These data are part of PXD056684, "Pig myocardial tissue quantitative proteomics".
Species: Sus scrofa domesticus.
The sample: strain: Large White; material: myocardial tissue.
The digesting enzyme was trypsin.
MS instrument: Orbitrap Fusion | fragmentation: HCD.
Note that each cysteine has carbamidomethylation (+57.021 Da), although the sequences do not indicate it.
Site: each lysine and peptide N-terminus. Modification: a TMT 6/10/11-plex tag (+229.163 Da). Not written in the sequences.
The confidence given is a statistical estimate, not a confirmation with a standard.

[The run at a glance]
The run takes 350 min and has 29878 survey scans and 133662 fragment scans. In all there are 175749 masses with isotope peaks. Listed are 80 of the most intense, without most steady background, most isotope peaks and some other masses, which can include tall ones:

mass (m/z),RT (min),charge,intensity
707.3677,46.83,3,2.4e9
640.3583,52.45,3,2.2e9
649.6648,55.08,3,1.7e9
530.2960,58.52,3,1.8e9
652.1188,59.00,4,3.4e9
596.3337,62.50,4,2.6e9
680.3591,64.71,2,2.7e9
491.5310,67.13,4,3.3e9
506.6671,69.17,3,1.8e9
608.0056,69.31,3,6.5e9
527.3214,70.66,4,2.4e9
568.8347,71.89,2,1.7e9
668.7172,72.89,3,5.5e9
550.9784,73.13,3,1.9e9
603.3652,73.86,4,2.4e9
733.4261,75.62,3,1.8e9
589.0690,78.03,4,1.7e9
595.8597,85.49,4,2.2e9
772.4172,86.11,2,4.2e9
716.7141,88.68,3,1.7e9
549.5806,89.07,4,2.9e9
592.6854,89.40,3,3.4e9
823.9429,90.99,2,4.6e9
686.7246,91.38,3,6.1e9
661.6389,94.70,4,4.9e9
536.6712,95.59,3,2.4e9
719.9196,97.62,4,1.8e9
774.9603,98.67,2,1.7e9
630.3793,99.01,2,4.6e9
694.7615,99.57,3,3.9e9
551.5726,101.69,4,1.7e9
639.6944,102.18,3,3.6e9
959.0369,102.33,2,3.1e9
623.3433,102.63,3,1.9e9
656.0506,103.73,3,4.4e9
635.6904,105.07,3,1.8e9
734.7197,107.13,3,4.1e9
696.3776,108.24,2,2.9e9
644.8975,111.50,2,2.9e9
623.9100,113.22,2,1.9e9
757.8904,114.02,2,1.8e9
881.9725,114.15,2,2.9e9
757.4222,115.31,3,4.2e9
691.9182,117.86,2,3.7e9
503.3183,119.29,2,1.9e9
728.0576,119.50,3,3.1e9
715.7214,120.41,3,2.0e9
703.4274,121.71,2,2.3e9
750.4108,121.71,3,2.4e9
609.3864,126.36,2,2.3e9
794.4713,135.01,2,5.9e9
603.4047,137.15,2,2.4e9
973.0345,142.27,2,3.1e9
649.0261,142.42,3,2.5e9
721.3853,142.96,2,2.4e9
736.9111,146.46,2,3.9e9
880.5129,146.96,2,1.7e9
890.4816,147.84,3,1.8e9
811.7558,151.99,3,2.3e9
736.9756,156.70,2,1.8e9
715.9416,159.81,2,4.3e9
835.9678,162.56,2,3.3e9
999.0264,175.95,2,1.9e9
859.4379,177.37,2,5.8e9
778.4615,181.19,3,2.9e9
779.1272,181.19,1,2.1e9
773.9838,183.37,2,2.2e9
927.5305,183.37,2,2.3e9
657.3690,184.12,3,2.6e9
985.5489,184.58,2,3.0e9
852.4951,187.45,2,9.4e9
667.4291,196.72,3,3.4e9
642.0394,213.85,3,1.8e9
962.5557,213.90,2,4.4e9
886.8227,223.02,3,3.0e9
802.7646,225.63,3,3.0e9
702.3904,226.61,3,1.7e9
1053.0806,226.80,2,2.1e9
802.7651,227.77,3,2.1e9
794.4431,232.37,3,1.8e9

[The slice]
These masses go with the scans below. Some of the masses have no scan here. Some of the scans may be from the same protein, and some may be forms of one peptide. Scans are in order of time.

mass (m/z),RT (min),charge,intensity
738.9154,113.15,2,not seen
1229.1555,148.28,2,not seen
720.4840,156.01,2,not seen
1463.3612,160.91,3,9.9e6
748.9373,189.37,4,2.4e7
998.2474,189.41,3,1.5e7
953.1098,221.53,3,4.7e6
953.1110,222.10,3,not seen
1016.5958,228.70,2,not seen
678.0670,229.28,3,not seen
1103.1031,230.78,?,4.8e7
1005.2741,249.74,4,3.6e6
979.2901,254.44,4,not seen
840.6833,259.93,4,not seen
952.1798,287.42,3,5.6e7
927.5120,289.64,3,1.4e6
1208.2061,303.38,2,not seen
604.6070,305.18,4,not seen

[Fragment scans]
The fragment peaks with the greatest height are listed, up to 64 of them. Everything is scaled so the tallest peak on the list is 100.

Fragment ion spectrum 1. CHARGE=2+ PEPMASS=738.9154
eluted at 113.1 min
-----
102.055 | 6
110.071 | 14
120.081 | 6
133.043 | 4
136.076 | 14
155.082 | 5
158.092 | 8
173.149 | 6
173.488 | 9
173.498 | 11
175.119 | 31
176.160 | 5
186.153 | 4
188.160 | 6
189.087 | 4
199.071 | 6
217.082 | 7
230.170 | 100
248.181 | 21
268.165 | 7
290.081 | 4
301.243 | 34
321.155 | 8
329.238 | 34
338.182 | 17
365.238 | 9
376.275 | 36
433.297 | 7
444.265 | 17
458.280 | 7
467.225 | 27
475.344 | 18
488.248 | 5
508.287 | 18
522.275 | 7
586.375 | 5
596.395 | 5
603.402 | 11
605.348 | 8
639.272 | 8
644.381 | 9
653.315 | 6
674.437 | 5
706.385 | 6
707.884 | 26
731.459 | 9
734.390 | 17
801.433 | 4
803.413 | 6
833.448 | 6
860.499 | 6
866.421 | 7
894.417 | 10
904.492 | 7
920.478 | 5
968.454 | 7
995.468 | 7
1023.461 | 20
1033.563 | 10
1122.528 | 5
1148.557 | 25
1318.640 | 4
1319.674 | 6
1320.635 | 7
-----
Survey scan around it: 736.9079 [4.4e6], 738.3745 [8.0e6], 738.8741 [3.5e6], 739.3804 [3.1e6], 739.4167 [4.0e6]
Peaks accounted for: 175.119 is y1 +R, 833.448 is y7, 920.478 is y8 +S, 1033.563 is y9 +L, 329.238 is b1 +V, 444.265 is b2 +D, 644.381 is b4 +LS, 904.492 is b6 +PY, 158.092 is y1-NH3, 508.287 is y9-H2O^2+, 301.243 is a1, 136.076 is Imm-Y, 230.170 is tag ion
Rank 1: VDLSPYPTISR (99%)

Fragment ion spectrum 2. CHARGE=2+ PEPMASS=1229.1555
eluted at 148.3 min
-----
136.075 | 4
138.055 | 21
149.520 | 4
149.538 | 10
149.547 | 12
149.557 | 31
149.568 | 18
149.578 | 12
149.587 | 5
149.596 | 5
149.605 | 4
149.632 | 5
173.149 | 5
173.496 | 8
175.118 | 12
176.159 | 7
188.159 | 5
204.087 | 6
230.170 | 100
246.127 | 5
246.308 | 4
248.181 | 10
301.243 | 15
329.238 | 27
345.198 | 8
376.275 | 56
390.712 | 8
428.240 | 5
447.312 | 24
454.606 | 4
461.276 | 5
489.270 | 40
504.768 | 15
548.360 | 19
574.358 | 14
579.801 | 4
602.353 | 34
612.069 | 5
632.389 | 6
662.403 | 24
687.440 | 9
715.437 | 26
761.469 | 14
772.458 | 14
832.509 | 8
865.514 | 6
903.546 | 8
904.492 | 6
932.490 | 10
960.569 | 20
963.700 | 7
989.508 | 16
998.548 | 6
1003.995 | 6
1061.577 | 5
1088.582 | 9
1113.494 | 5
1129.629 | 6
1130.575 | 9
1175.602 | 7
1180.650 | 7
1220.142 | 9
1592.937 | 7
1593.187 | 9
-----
Peaks accounted for: 376.275 is y1 +K, 447.312 is y2 +A, 548.360 is y3 +T, 662.403 is y4 +N, 761.469 is y5 +V, 832.509 is y6 +A, 903.546 is y7 +A, 960.569 is y8 +G, 1180.650 is y10 +GY, 329.238 is b1 +V, 489.270 is b2 +C, 602.353 is b3 +L, 715.437 is b4 +L, 772.458 is b5 +G, 932.490 is b6 +C, 989.508 is b7 +G, 1088.582 is b8 +V, 1175.602 is b9 +S, 301.243 is a1, 461.276 is a2, 574.358 is a3, 687.440 is a4, 904.492 is a6, 1220.142 is precursor-NH3^2+, 136.075 is Imm-Y, 230.170 is tag ion
Rank 1: VCLLGCGVSTGYGAAVNTAK at M+1 (99%)

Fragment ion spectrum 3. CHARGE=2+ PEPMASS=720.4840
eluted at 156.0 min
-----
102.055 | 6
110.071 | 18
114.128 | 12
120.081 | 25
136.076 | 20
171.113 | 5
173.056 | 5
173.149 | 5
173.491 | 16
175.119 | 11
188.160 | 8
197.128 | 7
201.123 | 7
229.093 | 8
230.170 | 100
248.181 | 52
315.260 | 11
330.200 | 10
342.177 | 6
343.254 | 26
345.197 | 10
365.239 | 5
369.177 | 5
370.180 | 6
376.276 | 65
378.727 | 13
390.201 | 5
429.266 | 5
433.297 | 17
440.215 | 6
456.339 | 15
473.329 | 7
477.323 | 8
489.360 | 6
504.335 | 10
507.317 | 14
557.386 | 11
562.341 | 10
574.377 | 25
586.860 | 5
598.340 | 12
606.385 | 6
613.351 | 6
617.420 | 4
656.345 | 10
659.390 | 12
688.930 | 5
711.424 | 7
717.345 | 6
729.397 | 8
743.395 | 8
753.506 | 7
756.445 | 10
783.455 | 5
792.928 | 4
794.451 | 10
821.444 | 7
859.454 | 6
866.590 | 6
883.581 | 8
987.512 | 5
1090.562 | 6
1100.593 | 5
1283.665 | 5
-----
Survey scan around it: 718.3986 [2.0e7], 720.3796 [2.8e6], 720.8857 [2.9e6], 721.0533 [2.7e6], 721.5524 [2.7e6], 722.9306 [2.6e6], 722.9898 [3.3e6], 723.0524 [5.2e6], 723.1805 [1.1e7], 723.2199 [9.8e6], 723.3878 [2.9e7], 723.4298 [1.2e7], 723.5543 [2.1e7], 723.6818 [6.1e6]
Peaks accounted for: 376.276 is y1 +K, 477.323 is y2 +T, 574.377 is y3 +P, 883.581 is y6 +PVI, 343.254 is b1 +L, 456.339 is b2 +L, 557.386 is b3 +T, 753.506 is b5 +PV, 866.590 is b6 +I, 315.260 is a1, 230.170 is tag ion
Rank 1: LLTPVIPTK (99%)

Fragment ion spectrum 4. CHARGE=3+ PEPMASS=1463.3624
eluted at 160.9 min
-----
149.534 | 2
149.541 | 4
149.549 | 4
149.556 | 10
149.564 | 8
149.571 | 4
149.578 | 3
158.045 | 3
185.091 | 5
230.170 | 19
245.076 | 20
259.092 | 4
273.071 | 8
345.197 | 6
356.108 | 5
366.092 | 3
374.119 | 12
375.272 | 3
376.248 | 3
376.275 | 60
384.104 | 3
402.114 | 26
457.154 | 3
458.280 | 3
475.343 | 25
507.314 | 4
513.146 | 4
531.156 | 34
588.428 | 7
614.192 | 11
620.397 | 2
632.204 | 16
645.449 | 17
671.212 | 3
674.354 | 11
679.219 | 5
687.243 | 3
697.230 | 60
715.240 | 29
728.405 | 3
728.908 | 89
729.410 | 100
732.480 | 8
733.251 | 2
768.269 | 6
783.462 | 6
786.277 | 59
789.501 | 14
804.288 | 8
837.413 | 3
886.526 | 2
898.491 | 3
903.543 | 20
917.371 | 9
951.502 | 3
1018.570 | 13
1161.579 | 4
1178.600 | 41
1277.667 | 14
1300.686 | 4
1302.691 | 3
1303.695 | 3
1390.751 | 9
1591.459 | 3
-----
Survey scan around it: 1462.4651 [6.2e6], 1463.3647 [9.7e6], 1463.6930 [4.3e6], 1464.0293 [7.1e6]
Peaks accounted for: 376.275 is y1 +K, 475.343 is y2 +V, 588.428 is y3 +L, 645.449 is y4 +G, 732.480 is y5 +S, 789.501 is y6 +G, 903.543 is y7 +N, 1018.570 is y8 +D, 1178.600 is y9 +C, 1277.667 is y10 +V, 1390.751 is y11 +L, 1161.579 is y9-NH3, 356.108 is int DEE-H2O, 374.119 is int DEE, 230.170 is tag ion
Rank 1: LLTHPCTSADCTKMCDDEETTALVCDNGSGLVK at M+2 (90%)

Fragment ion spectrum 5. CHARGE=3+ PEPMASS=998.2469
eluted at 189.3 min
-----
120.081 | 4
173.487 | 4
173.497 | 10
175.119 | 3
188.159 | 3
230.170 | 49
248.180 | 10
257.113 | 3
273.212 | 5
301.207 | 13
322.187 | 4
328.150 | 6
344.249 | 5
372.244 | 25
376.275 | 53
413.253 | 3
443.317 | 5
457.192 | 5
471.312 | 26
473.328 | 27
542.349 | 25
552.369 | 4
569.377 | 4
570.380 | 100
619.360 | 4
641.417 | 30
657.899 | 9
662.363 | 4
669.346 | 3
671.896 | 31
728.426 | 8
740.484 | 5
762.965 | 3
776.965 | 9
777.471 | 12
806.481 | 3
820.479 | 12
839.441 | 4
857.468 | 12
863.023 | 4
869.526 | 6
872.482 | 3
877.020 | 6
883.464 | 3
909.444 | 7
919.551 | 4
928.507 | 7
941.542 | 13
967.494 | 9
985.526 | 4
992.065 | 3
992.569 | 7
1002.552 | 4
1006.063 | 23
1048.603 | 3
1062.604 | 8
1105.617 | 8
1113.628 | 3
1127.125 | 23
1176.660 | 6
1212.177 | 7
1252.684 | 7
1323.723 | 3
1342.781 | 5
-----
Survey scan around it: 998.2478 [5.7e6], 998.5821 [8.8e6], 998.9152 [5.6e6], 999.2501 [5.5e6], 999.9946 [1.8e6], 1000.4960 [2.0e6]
Peaks accounted for: 376.275 is y1 +K, 473.328 is y2 +P, 570.380 is y3 +P, 641.417 is y4 +A, 740.484 is y5 +V, 869.526 is y6 +E, 301.207 is b1 +A, 372.244 is b2 +A, 471.312 is b3 +V, 542.349 is b4 +A, 728.426 is b5 +W, 857.468 is b6 +E, 928.507 is b7 +A, 985.526 is b8 +G, 1342.781 is b9 +K, 671.896 is b9^2+, 776.965 is b11^2+ +PL, 820.479 is b12^2+ +S, 877.020 is b13^2+ +I, 941.542 is b14^2+ +E, 1006.063 is b15^2+ +E, 1062.604 is b16^2+ +I, 1127.125 is b17^2+ +E, 1176.660 is b18^2+ +V, 1212.177 is b19^2+ +A, 552.369 is y3-H2O, 273.212 is a1, 344.249 is a2, 443.317 is a3, 992.569 is precursor-NH3^3+, 669.346 is int PLSIEE, 230.170 is tag ion, 777.471 is b11^2+ M+1
Rank 1: AAVAWEAGKPLSIEEIEVAPPK (99%)

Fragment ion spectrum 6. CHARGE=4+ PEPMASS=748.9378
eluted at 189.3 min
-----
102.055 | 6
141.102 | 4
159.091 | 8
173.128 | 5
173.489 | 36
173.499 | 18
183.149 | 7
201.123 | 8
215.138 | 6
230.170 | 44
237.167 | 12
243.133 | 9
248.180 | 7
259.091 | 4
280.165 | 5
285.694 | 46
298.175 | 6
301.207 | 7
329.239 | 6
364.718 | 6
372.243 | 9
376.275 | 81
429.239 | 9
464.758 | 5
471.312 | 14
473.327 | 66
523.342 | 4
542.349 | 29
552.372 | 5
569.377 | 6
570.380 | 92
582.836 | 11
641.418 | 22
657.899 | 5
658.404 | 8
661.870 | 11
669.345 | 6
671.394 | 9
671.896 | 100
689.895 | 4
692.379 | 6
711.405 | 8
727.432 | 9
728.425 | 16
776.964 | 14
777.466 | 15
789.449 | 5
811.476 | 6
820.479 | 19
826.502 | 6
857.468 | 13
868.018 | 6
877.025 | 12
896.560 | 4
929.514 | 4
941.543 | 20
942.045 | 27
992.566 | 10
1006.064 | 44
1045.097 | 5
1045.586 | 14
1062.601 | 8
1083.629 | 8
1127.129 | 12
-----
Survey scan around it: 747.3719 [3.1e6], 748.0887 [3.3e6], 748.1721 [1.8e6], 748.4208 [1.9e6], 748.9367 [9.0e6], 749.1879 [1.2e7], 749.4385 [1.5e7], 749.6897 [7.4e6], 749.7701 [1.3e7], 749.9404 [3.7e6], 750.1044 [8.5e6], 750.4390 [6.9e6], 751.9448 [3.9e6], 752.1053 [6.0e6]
Same neutral mass as scan 5, at another charge and at about the same time. Recurring here: scan 5's b14^2+, b15^2+, b16^2+, b17^2+, y1, y2, y3 and y4.
Peaks accounted for: 376.275 is y1 +K, 473.327 is y2 +P, 237.167 is y2^2+, 570.380 is y3 +P, 285.694 is y3^2+, 641.418 is y4 +A, 301.207 is b1 +A, 372.243 is b2 +A, 471.312 is b3 +V, 542.349 is b4 +A, 728.425 is b5 +W, 857.468 is b6 +E, 671.896 is b9^2+ +AGK, 776.964 is b11^2+ +PL, 820.479 is b12^2+ +S, 877.025 is b13^2+ +I, 941.543 is b14^2+ +E, 1006.064 is b15^2+ +E, 1062.601 is b16^2+ +I, 1127.129 is b17^2+ +E, 552.372 is y3-H2O, 811.476 is b12-H2O^2+, 868.018 is b13-H2O^2+, 173.128 is int LS-CO, 201.123 is int LS, 215.138 is int IE-CO, 243.133 is int IE, 259.091 is int EE, 280.165 is int PLS-H2O, 298.175 is int PLS, 669.345 is int PLSIEE, 102.055 is Imm-E, 159.091 is Imm-W, 230.170 is tag ion, 777.466 is b11^2+ M+1, 942.045 is b14^2+ M+1
Rank 1: AAVAWEAGKPLSIEEIEVAPPK (99%)

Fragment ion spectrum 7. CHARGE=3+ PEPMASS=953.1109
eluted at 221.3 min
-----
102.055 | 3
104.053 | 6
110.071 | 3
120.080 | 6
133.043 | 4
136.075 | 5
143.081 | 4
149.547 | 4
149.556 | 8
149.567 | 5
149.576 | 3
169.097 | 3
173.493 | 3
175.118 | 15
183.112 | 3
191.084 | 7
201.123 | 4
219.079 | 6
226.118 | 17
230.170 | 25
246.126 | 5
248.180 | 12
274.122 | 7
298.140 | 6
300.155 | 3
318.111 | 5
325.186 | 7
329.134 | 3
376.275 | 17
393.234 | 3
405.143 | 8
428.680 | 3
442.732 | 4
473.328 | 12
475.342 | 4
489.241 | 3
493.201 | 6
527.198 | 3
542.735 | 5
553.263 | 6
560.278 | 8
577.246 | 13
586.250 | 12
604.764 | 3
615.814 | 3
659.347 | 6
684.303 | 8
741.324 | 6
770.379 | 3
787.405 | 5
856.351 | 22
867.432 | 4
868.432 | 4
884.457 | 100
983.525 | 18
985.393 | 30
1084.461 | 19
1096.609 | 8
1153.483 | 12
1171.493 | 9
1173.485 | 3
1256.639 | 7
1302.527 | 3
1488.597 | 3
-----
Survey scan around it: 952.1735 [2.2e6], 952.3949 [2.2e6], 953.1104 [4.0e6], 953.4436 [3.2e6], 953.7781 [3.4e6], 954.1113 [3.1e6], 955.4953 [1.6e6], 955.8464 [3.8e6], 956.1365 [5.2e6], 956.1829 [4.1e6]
Peaks accounted for: 175.118 is y1 +R, 489.241 is y4 +NAE, 560.278 is y5 +A, 659.347 is y6 +V, 787.405 is y7 +Q, 884.457 is y8 +P, 442.732 is y8^2+, 983.525 is y9 +V, 1096.609 is y10 +L, 1256.639 is y11 +C, 393.234 is b1 +Y, 553.263 is b2 +C, 684.303 is b3 +M, 741.324 is b4 +G, 856.351 is b5 +D, 985.393 is b6 +E, 1084.461 is b7 +V, 1171.493 is b8 +S, 1302.527 is b9 +M, 1488.597 is b11 +AD, 770.379 is y7-NH3, 867.432 is y8-NH3, 1153.483 is b8-H2O, 191.084 is int SM-CO, 219.079 is int SM, 226.118 is int PQ, 246.126 is int LC-CO, 274.122 is int LC, 300.155 is int ADL, 318.111 is int MAD, 325.186 is int VPQ, 405.143 is int SMAD, 102.055 is Imm-E, 104.053 is Imm-M, 133.043 is Imm-C(cam), 136.075 is Imm-Y, 230.170 is tag ion, 868.432 is y8-NH3 M+1
Rank 1: YCMGDEVSMADLCLVPQVANAER (99%)

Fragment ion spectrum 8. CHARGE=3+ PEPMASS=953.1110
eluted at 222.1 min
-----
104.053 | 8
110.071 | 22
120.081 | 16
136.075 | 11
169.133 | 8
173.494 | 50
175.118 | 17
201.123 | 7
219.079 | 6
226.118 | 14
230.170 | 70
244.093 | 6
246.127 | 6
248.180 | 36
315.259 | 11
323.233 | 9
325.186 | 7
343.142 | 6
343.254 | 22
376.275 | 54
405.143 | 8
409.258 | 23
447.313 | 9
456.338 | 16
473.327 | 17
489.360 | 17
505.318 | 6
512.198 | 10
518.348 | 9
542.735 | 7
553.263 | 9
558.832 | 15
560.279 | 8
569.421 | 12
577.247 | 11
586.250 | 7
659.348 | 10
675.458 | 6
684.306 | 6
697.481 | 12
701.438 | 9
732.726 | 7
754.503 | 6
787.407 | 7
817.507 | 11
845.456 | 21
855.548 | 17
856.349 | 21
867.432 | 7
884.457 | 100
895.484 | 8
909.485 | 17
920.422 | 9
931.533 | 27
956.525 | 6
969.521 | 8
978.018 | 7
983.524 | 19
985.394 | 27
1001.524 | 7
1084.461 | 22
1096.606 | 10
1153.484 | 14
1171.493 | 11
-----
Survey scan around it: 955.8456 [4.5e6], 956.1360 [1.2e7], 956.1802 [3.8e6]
Same precursor as scan 7. Recurring here: scan 7's b8, y1, y5, y6, y7, y8, y9 and y10.
Peaks accounted for: 175.118 is y1 +R, 560.279 is y5, 659.348 is y6 +V, 787.407 is y7 +Q, 884.457 is y8 +P, 983.524 is y9 +V, 1096.606 is y10 +L, 553.263 is b2 +YC, 684.306 is b3 +M, 856.349 is b5 +GD, 985.394 is b6 +E, 1084.461 is b7 +V, 1171.493 is b8 +S, 867.432 is y8-NH3, 1153.484 is b8-H2O, 325.186 is int VPQ, 405.143 is int SMAD, 104.053 is Imm-M, 136.075 is Imm-Y, 230.170 is tag ion
Rank 1: YCMGDEVSMADLCLVPQVANAER (99%)

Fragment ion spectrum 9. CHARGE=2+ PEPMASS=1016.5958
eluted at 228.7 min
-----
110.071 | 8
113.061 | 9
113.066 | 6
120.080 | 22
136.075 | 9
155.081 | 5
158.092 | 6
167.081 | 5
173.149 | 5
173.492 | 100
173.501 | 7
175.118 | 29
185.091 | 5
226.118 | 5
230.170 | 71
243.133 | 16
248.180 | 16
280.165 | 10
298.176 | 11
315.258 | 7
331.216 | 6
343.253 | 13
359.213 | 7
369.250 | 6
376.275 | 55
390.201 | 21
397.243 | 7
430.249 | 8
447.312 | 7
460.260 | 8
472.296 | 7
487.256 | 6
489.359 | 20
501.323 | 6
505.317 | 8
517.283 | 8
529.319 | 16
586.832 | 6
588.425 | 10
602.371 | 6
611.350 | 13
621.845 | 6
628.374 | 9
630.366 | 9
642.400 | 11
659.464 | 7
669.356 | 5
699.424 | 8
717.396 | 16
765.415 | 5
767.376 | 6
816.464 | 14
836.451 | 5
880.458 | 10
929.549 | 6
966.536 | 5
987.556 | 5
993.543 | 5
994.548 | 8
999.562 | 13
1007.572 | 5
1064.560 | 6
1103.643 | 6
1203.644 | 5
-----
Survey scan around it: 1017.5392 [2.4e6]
Peaks accounted for: 376.275 is y1 +K, 489.359 is y2 +I, 588.425 is y3 +V, 659.464 is y4 +A, 1103.643 is y8, 331.216 is b1 +T, 460.260 is b2 +E, 517.283 is b3 +G, 630.366 is b4 +L, 717.396 is b5 +S, 816.464 is b6 +V, 929.549 is b7 +L, 602.371 is a4, 230.170 is tag ion
Rank 1: TEGLSVLNQAMAVIK (99%)

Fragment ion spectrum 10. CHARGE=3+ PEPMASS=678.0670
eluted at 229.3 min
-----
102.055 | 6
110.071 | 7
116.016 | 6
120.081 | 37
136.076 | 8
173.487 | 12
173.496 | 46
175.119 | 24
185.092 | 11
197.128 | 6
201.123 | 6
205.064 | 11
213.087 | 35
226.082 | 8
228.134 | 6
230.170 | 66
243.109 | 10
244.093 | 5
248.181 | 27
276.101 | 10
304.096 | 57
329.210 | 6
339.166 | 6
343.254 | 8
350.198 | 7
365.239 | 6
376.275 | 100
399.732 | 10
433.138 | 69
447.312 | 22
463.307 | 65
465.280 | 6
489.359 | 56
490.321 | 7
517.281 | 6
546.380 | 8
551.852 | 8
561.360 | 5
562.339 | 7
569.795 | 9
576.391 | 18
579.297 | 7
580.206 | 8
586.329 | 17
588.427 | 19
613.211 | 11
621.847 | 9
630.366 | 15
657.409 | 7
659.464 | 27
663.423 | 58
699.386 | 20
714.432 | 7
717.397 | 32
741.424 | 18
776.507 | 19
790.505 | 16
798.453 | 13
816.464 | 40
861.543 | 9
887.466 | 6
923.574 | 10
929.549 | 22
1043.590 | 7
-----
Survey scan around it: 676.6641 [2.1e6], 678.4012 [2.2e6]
The same neutral mass as scan 9, at another charge. The peaks in common include scan 9's b4, b5, b6, b7, y1, y2, y3 and y4.
Peaks accounted for: 376.275 is y1 +K, 489.359 is y2 +I, 588.427 is y3 +V, 659.464 is y4 +A, 790.505 is y5 +M, 861.543 is y6 +A, 517.281 is b3 +TEG, 630.366 is b4 +L, 717.397 is b5 +S, 816.464 is b6 +V, 929.549 is b7 +L, 1043.590 is b8 +N, 699.386 is b5-H2O, 798.453 is b6-H2O, 102.055 is Imm-E, 230.170 is tag ion
Rank 1: TEGLSVLNQAMAVIK (99%)

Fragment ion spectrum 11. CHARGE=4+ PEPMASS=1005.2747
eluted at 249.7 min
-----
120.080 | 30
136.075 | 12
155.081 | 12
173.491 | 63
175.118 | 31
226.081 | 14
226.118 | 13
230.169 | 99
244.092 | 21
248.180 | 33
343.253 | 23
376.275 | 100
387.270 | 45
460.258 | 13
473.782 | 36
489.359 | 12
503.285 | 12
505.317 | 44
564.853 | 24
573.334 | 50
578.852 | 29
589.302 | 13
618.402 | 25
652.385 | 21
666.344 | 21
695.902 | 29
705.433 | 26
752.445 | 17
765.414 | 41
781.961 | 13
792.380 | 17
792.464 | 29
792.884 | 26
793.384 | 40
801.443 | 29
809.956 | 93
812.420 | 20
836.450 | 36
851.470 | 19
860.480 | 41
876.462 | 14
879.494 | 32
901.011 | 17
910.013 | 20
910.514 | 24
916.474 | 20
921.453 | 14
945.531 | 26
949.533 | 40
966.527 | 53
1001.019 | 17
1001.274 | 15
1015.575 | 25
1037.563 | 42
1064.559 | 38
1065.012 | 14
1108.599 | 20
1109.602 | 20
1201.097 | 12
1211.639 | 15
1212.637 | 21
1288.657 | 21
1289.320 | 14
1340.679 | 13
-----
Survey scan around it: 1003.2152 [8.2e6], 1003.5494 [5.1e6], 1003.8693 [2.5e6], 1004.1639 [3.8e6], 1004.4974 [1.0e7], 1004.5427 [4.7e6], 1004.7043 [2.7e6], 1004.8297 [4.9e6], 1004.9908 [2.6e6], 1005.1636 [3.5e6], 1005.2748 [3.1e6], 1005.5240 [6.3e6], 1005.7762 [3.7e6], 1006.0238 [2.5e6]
Peaks accounted for: no assignments
Rank 1: unidentified

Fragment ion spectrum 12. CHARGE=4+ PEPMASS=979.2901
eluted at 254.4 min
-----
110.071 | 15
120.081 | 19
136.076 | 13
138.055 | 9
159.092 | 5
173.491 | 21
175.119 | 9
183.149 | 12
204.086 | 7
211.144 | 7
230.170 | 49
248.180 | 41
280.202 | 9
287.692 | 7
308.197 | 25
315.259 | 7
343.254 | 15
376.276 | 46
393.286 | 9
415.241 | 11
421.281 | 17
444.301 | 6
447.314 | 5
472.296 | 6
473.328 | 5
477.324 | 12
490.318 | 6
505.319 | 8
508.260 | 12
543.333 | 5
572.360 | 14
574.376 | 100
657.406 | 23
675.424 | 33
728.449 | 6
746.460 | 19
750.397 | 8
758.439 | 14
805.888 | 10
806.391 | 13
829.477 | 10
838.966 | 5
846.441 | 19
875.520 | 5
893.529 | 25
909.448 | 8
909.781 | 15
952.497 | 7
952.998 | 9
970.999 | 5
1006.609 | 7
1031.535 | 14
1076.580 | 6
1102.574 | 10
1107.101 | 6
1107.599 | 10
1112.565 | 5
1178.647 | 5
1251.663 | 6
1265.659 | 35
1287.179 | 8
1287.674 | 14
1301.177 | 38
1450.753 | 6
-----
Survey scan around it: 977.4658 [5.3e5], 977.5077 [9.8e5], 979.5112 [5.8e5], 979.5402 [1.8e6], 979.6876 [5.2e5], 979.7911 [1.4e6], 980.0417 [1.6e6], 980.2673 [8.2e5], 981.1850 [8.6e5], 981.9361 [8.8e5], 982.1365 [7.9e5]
Peaks accounted for: 376.276 is y1 +K, 477.324 is y2 +T, 574.376 is y3 +P, 287.692 is y3^2+, 675.424 is y4 +T, 746.460 is y5 +A, 893.529 is y6 +F, 1006.609 is y7 +I, 657.406 is y10^2+ +PPI, 343.254 is b1 +L, 444.301 is b2 +T, 572.360 is b4 +GA, 758.439 is b5 +W, 829.477 is b6 +A, 1031.535 is b8 +SD, 1102.574 is b9 +A, 952.497 is b16^2+, 1107.101 is b19^2+ +PLV, 1301.177 is b23^2+, 728.449 is y5-H2O, 875.520 is y6-H2O, 315.259 is a1, 473.328 is a3, 183.149 is int PL-CO, 211.144 is int PL, 308.197 is int PPI, 421.281 is int PPII, 120.081 is Imm-F, 136.076 is Imm-Y, 159.092 is Imm-W, 230.170 is tag ion, 952.998 is b16^2+ M+1, 1107.599 is b19^2+ M+1
Rank 1: LTGAWASDAYSPQGLRPLVSTEAPPIIFATPTK (99%)

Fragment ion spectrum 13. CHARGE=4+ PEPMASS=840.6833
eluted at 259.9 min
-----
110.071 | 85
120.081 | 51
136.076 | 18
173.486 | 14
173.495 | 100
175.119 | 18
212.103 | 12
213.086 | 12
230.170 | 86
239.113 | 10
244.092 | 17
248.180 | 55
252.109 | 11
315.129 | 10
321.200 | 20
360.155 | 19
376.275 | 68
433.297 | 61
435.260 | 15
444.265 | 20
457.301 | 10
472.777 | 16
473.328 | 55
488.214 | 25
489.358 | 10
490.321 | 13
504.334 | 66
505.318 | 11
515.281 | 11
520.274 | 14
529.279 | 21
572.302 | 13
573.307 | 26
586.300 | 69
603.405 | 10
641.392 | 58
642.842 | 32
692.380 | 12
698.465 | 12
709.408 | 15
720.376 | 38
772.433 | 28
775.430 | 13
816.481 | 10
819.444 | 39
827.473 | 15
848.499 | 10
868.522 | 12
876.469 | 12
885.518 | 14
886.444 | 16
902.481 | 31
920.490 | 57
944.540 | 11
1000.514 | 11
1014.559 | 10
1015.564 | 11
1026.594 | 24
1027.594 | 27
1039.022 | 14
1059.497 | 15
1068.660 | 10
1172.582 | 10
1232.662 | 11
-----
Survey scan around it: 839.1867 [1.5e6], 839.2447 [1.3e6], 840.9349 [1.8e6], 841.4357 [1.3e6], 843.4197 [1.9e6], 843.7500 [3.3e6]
Peaks accounted for: 376.275 is y1 +K, 433.297 is y2 +G, 504.334 is y3 +A, 641.392 is y4 +H, 321.200 is y4^2+, 772.433 is y5 +M, 885.518 is y6 +L, 1014.559 is y7 +E, 1232.662 is y9 +AF, 444.265 is b2 +VD, 573.307 is b3 +E, 720.376 is b4 +F, 819.444 is b5 +V, 920.490 is b6 +T, 529.279 is b7^2+ +H, 586.300 is b8^2+ +N, 642.842 is b9^2+ +L, 886.444 is b13^2+, 902.481 is b6-H2O, 520.274 is b7-H2O^2+, 692.380 is a4, 239.113 is int TH, 244.092 is int DQ, 252.109 is int HN, 315.129 is int NEA, 360.155 is int PFD, 488.214 is int PFDQ, 110.071 is Imm-H, 120.081 is Imm-F, 230.170 is tag ion, 1015.564 is y7 M+1
Rank 1: VDEFVTHNLPFDQINEAFELMHAGK (99%)

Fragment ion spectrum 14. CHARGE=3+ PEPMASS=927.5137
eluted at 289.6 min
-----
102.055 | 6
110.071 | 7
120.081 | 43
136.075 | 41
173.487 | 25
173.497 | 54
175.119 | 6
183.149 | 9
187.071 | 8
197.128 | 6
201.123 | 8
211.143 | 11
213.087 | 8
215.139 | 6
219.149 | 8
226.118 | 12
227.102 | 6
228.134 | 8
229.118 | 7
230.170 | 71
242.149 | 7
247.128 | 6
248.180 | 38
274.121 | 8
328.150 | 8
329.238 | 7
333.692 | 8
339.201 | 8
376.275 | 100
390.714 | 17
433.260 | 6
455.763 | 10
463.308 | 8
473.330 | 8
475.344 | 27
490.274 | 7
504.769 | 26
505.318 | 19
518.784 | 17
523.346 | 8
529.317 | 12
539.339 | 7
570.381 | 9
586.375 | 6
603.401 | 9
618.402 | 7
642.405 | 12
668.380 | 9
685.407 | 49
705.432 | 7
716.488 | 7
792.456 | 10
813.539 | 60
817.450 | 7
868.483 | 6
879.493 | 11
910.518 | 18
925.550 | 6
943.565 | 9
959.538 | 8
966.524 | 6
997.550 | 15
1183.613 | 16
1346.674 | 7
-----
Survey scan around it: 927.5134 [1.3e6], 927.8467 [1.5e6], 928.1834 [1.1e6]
Peaks accounted for: 376.275 is y1 +K, 475.344 is y2 +V, 603.401 is y3 +Q, 716.488 is y4 +L, 813.539 is y5 +P, 329.238 is b1 +V, 570.381 is b3 +LQ, 685.407 is b4 +D, 910.518 is b6 +PQ, 997.550 is b7 +S, 1183.613 is b9 +GE, 1346.674 is b10 +Y, 586.375 is y3-NH3, 668.380 is b4-NH3, 183.149 is int LP-CO, 187.071 is int GE, 201.123 is int DL-CO, 211.143 is int LP, 213.087 is int DP, 226.118 is int PQ, 228.134 is int QV, 229.118 is int DL, 242.149 is int LQ, 339.201 is int PLQ, 102.055 is Imm-E, 120.081 is Imm-F, 136.075 is Imm-Y, 230.170 is tag ion
Rank 1: VLQDPQSGEYFVFDLPLQVK (99%)

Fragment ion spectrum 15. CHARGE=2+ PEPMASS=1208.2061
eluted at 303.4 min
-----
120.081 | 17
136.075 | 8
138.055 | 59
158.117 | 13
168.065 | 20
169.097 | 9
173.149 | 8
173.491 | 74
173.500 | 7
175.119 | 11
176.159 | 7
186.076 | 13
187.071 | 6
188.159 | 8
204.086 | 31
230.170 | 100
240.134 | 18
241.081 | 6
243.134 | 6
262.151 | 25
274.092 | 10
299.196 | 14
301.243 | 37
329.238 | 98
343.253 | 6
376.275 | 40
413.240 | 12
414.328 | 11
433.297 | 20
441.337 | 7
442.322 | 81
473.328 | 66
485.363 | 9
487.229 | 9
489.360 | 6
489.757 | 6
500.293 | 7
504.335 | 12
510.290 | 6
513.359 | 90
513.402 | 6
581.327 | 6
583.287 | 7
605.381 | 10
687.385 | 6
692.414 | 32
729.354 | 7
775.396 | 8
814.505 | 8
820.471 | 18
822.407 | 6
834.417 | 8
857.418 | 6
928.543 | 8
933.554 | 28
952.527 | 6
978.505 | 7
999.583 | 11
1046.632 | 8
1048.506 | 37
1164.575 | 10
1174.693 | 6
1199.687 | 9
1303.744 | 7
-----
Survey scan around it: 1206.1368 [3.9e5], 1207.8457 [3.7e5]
Peaks accounted for: 376.275 is y1 +K, 433.297 is y2 +G, 504.335 is y3 +A, 605.381 is y4 +T, 692.414 is y5 +S, 820.471 is y6 +Q, 933.554 is y7 +L, 1046.632 is y8 +I, 1174.693 is y9 +Q, 1303.744 is y10 +E, 329.238 is b1 +V, 442.322 is b2 +I, 513.359 is b3 +A, 814.505 is b6 +PGF, 928.543 is b7 +N, 999.583 is b8 +A, 301.243 is a1, 414.328 is a2, 485.363 is a3, 1199.687 is precursor-NH3^2+, 169.097 is int AP, 243.134 is int LE, 487.229 is int PGFNA, 120.081 is Imm-F, 230.170 is tag ion
Rank 1: VIAPGFNALEQILQSTAGK (99%)

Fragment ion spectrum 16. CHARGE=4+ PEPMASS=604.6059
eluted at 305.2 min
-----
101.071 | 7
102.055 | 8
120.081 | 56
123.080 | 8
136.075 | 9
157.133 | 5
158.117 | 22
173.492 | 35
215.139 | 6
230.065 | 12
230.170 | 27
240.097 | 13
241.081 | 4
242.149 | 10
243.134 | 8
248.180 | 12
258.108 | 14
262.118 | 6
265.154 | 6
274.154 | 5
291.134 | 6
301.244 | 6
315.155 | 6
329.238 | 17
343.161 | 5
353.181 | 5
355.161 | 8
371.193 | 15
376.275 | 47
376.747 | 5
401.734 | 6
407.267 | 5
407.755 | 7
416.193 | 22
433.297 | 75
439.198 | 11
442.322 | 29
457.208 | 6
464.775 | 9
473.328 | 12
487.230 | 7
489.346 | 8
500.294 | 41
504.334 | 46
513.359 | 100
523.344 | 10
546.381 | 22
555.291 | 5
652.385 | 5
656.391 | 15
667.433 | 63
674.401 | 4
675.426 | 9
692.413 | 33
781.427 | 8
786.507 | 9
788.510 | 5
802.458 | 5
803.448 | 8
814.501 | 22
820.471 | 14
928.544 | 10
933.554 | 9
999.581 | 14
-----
Same neutral mass as scan 15, at another charge, but 2 min later. Shared peaks include scan 15's b7, b8, y1, y2, y3, y5, y6 and y7.
Peaks accounted for: 376.275 is y1 +K, 433.297 is y2 +G, 504.334 is y3 +A, 692.413 is y5 +ST, 820.471 is y6 +Q, 933.554 is y7 +L, 329.238 is b1 +V, 442.322 is b2 +I, 513.359 is b3 +A, 667.433 is b5 +PG, 814.501 is b6 +F, 928.544 is b7 +N, 999.581 is b8 +A, 674.401 is y5-H2O, 802.458 is y6-H2O, 803.448 is y6-NH3, 401.734 is y6-H2O^2+, 301.244 is a1, 786.507 is a6, 215.139 is int LE-CO, 240.097 is int EQ-H2O, 242.149 is int QI, 243.134 is int LE, 258.108 is int EQ, 262.118 is int FN, 353.181 is int LEQ-H2O, 371.193 is int LEQ, 416.193 is int PGFN, 487.230 is int PGFNA, 101.071 is Imm-Q, 102.055 is Imm-E, 120.081 is Imm-F, 230.170 is tag ion
Rank 1: VIAPGFNALEQILQSTAGK (99%)

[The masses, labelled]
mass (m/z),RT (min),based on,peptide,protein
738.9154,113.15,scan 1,VDLSPYPTISR,GSTZ1
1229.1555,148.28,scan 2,VCLLGCGVSTGYGAAVNTAK at M+1,ADH5
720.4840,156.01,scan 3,LLTPVIPTK,DUF4585 domain-containing protein (A0A8D1NIL6)
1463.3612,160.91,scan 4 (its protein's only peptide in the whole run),LLTHPCTSADCTKMCDDEETTALVCDNGSGLVK at M+2,ACTC1 (rests on one peptide)
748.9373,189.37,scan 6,AAVAWEAGKPLSIEEIEVAPPK,ADH5
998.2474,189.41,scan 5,AAVAWEAGKPLSIEEIEVAPPK,ADH5
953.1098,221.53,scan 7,YCMGDEVSMADLCLVPQVANAER,GSTZ1
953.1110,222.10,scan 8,YCMGDEVSMADLCLVPQVANAER,GSTZ1
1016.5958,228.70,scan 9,TEGLSVLNQAMAVIK,EIF2S1
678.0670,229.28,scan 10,TEGLSVLNQAMAVIK,EIF2S1
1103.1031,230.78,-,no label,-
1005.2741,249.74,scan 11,no label,-
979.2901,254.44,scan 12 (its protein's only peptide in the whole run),LTGAWASDAYSPQGLRPLVSTEAPPIIFATPTK,Cytochrome c oxidase subunit 7A2 like (A0A8D1LJJ6) (rests on one peptide)
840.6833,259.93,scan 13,VDEFVTHNLPFDQINEAFELMHAGK,ADH5
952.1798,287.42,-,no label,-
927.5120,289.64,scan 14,VLQDPQSGEYFVFDLPLQVK,DUF4585 domain-containing protein (A0A8D1NIL6)
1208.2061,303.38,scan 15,VIAPGFNALEQILQSTAGK,GSTZ1
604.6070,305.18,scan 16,VIAPGFNALEQILQSTAGK,GSTZ1

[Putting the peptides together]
- Scans 1, 7, 8, 15 and 16: 3 peptides of maleylacetoacetate isomerase (GSTZ1, A0A8D1MYG3). These scans cover residues 165-206 and 209-219 of its 247 residues.
- Scans 2, 5, 6 and 13: 3 peptides of S-(hydroxymethyl)glutathione dehydrogenase (ADH5, A0A8D1IUK2). These scans cover residues 28-49, 187-206 and 360-384 of its 392 residues.
- Scans 3 and 14: 2 peptides of DUF4585 domain-containing protein (A0A8D1NIL6). These scans cover residues 450-458 and 1268-1287 of its 1428 residues.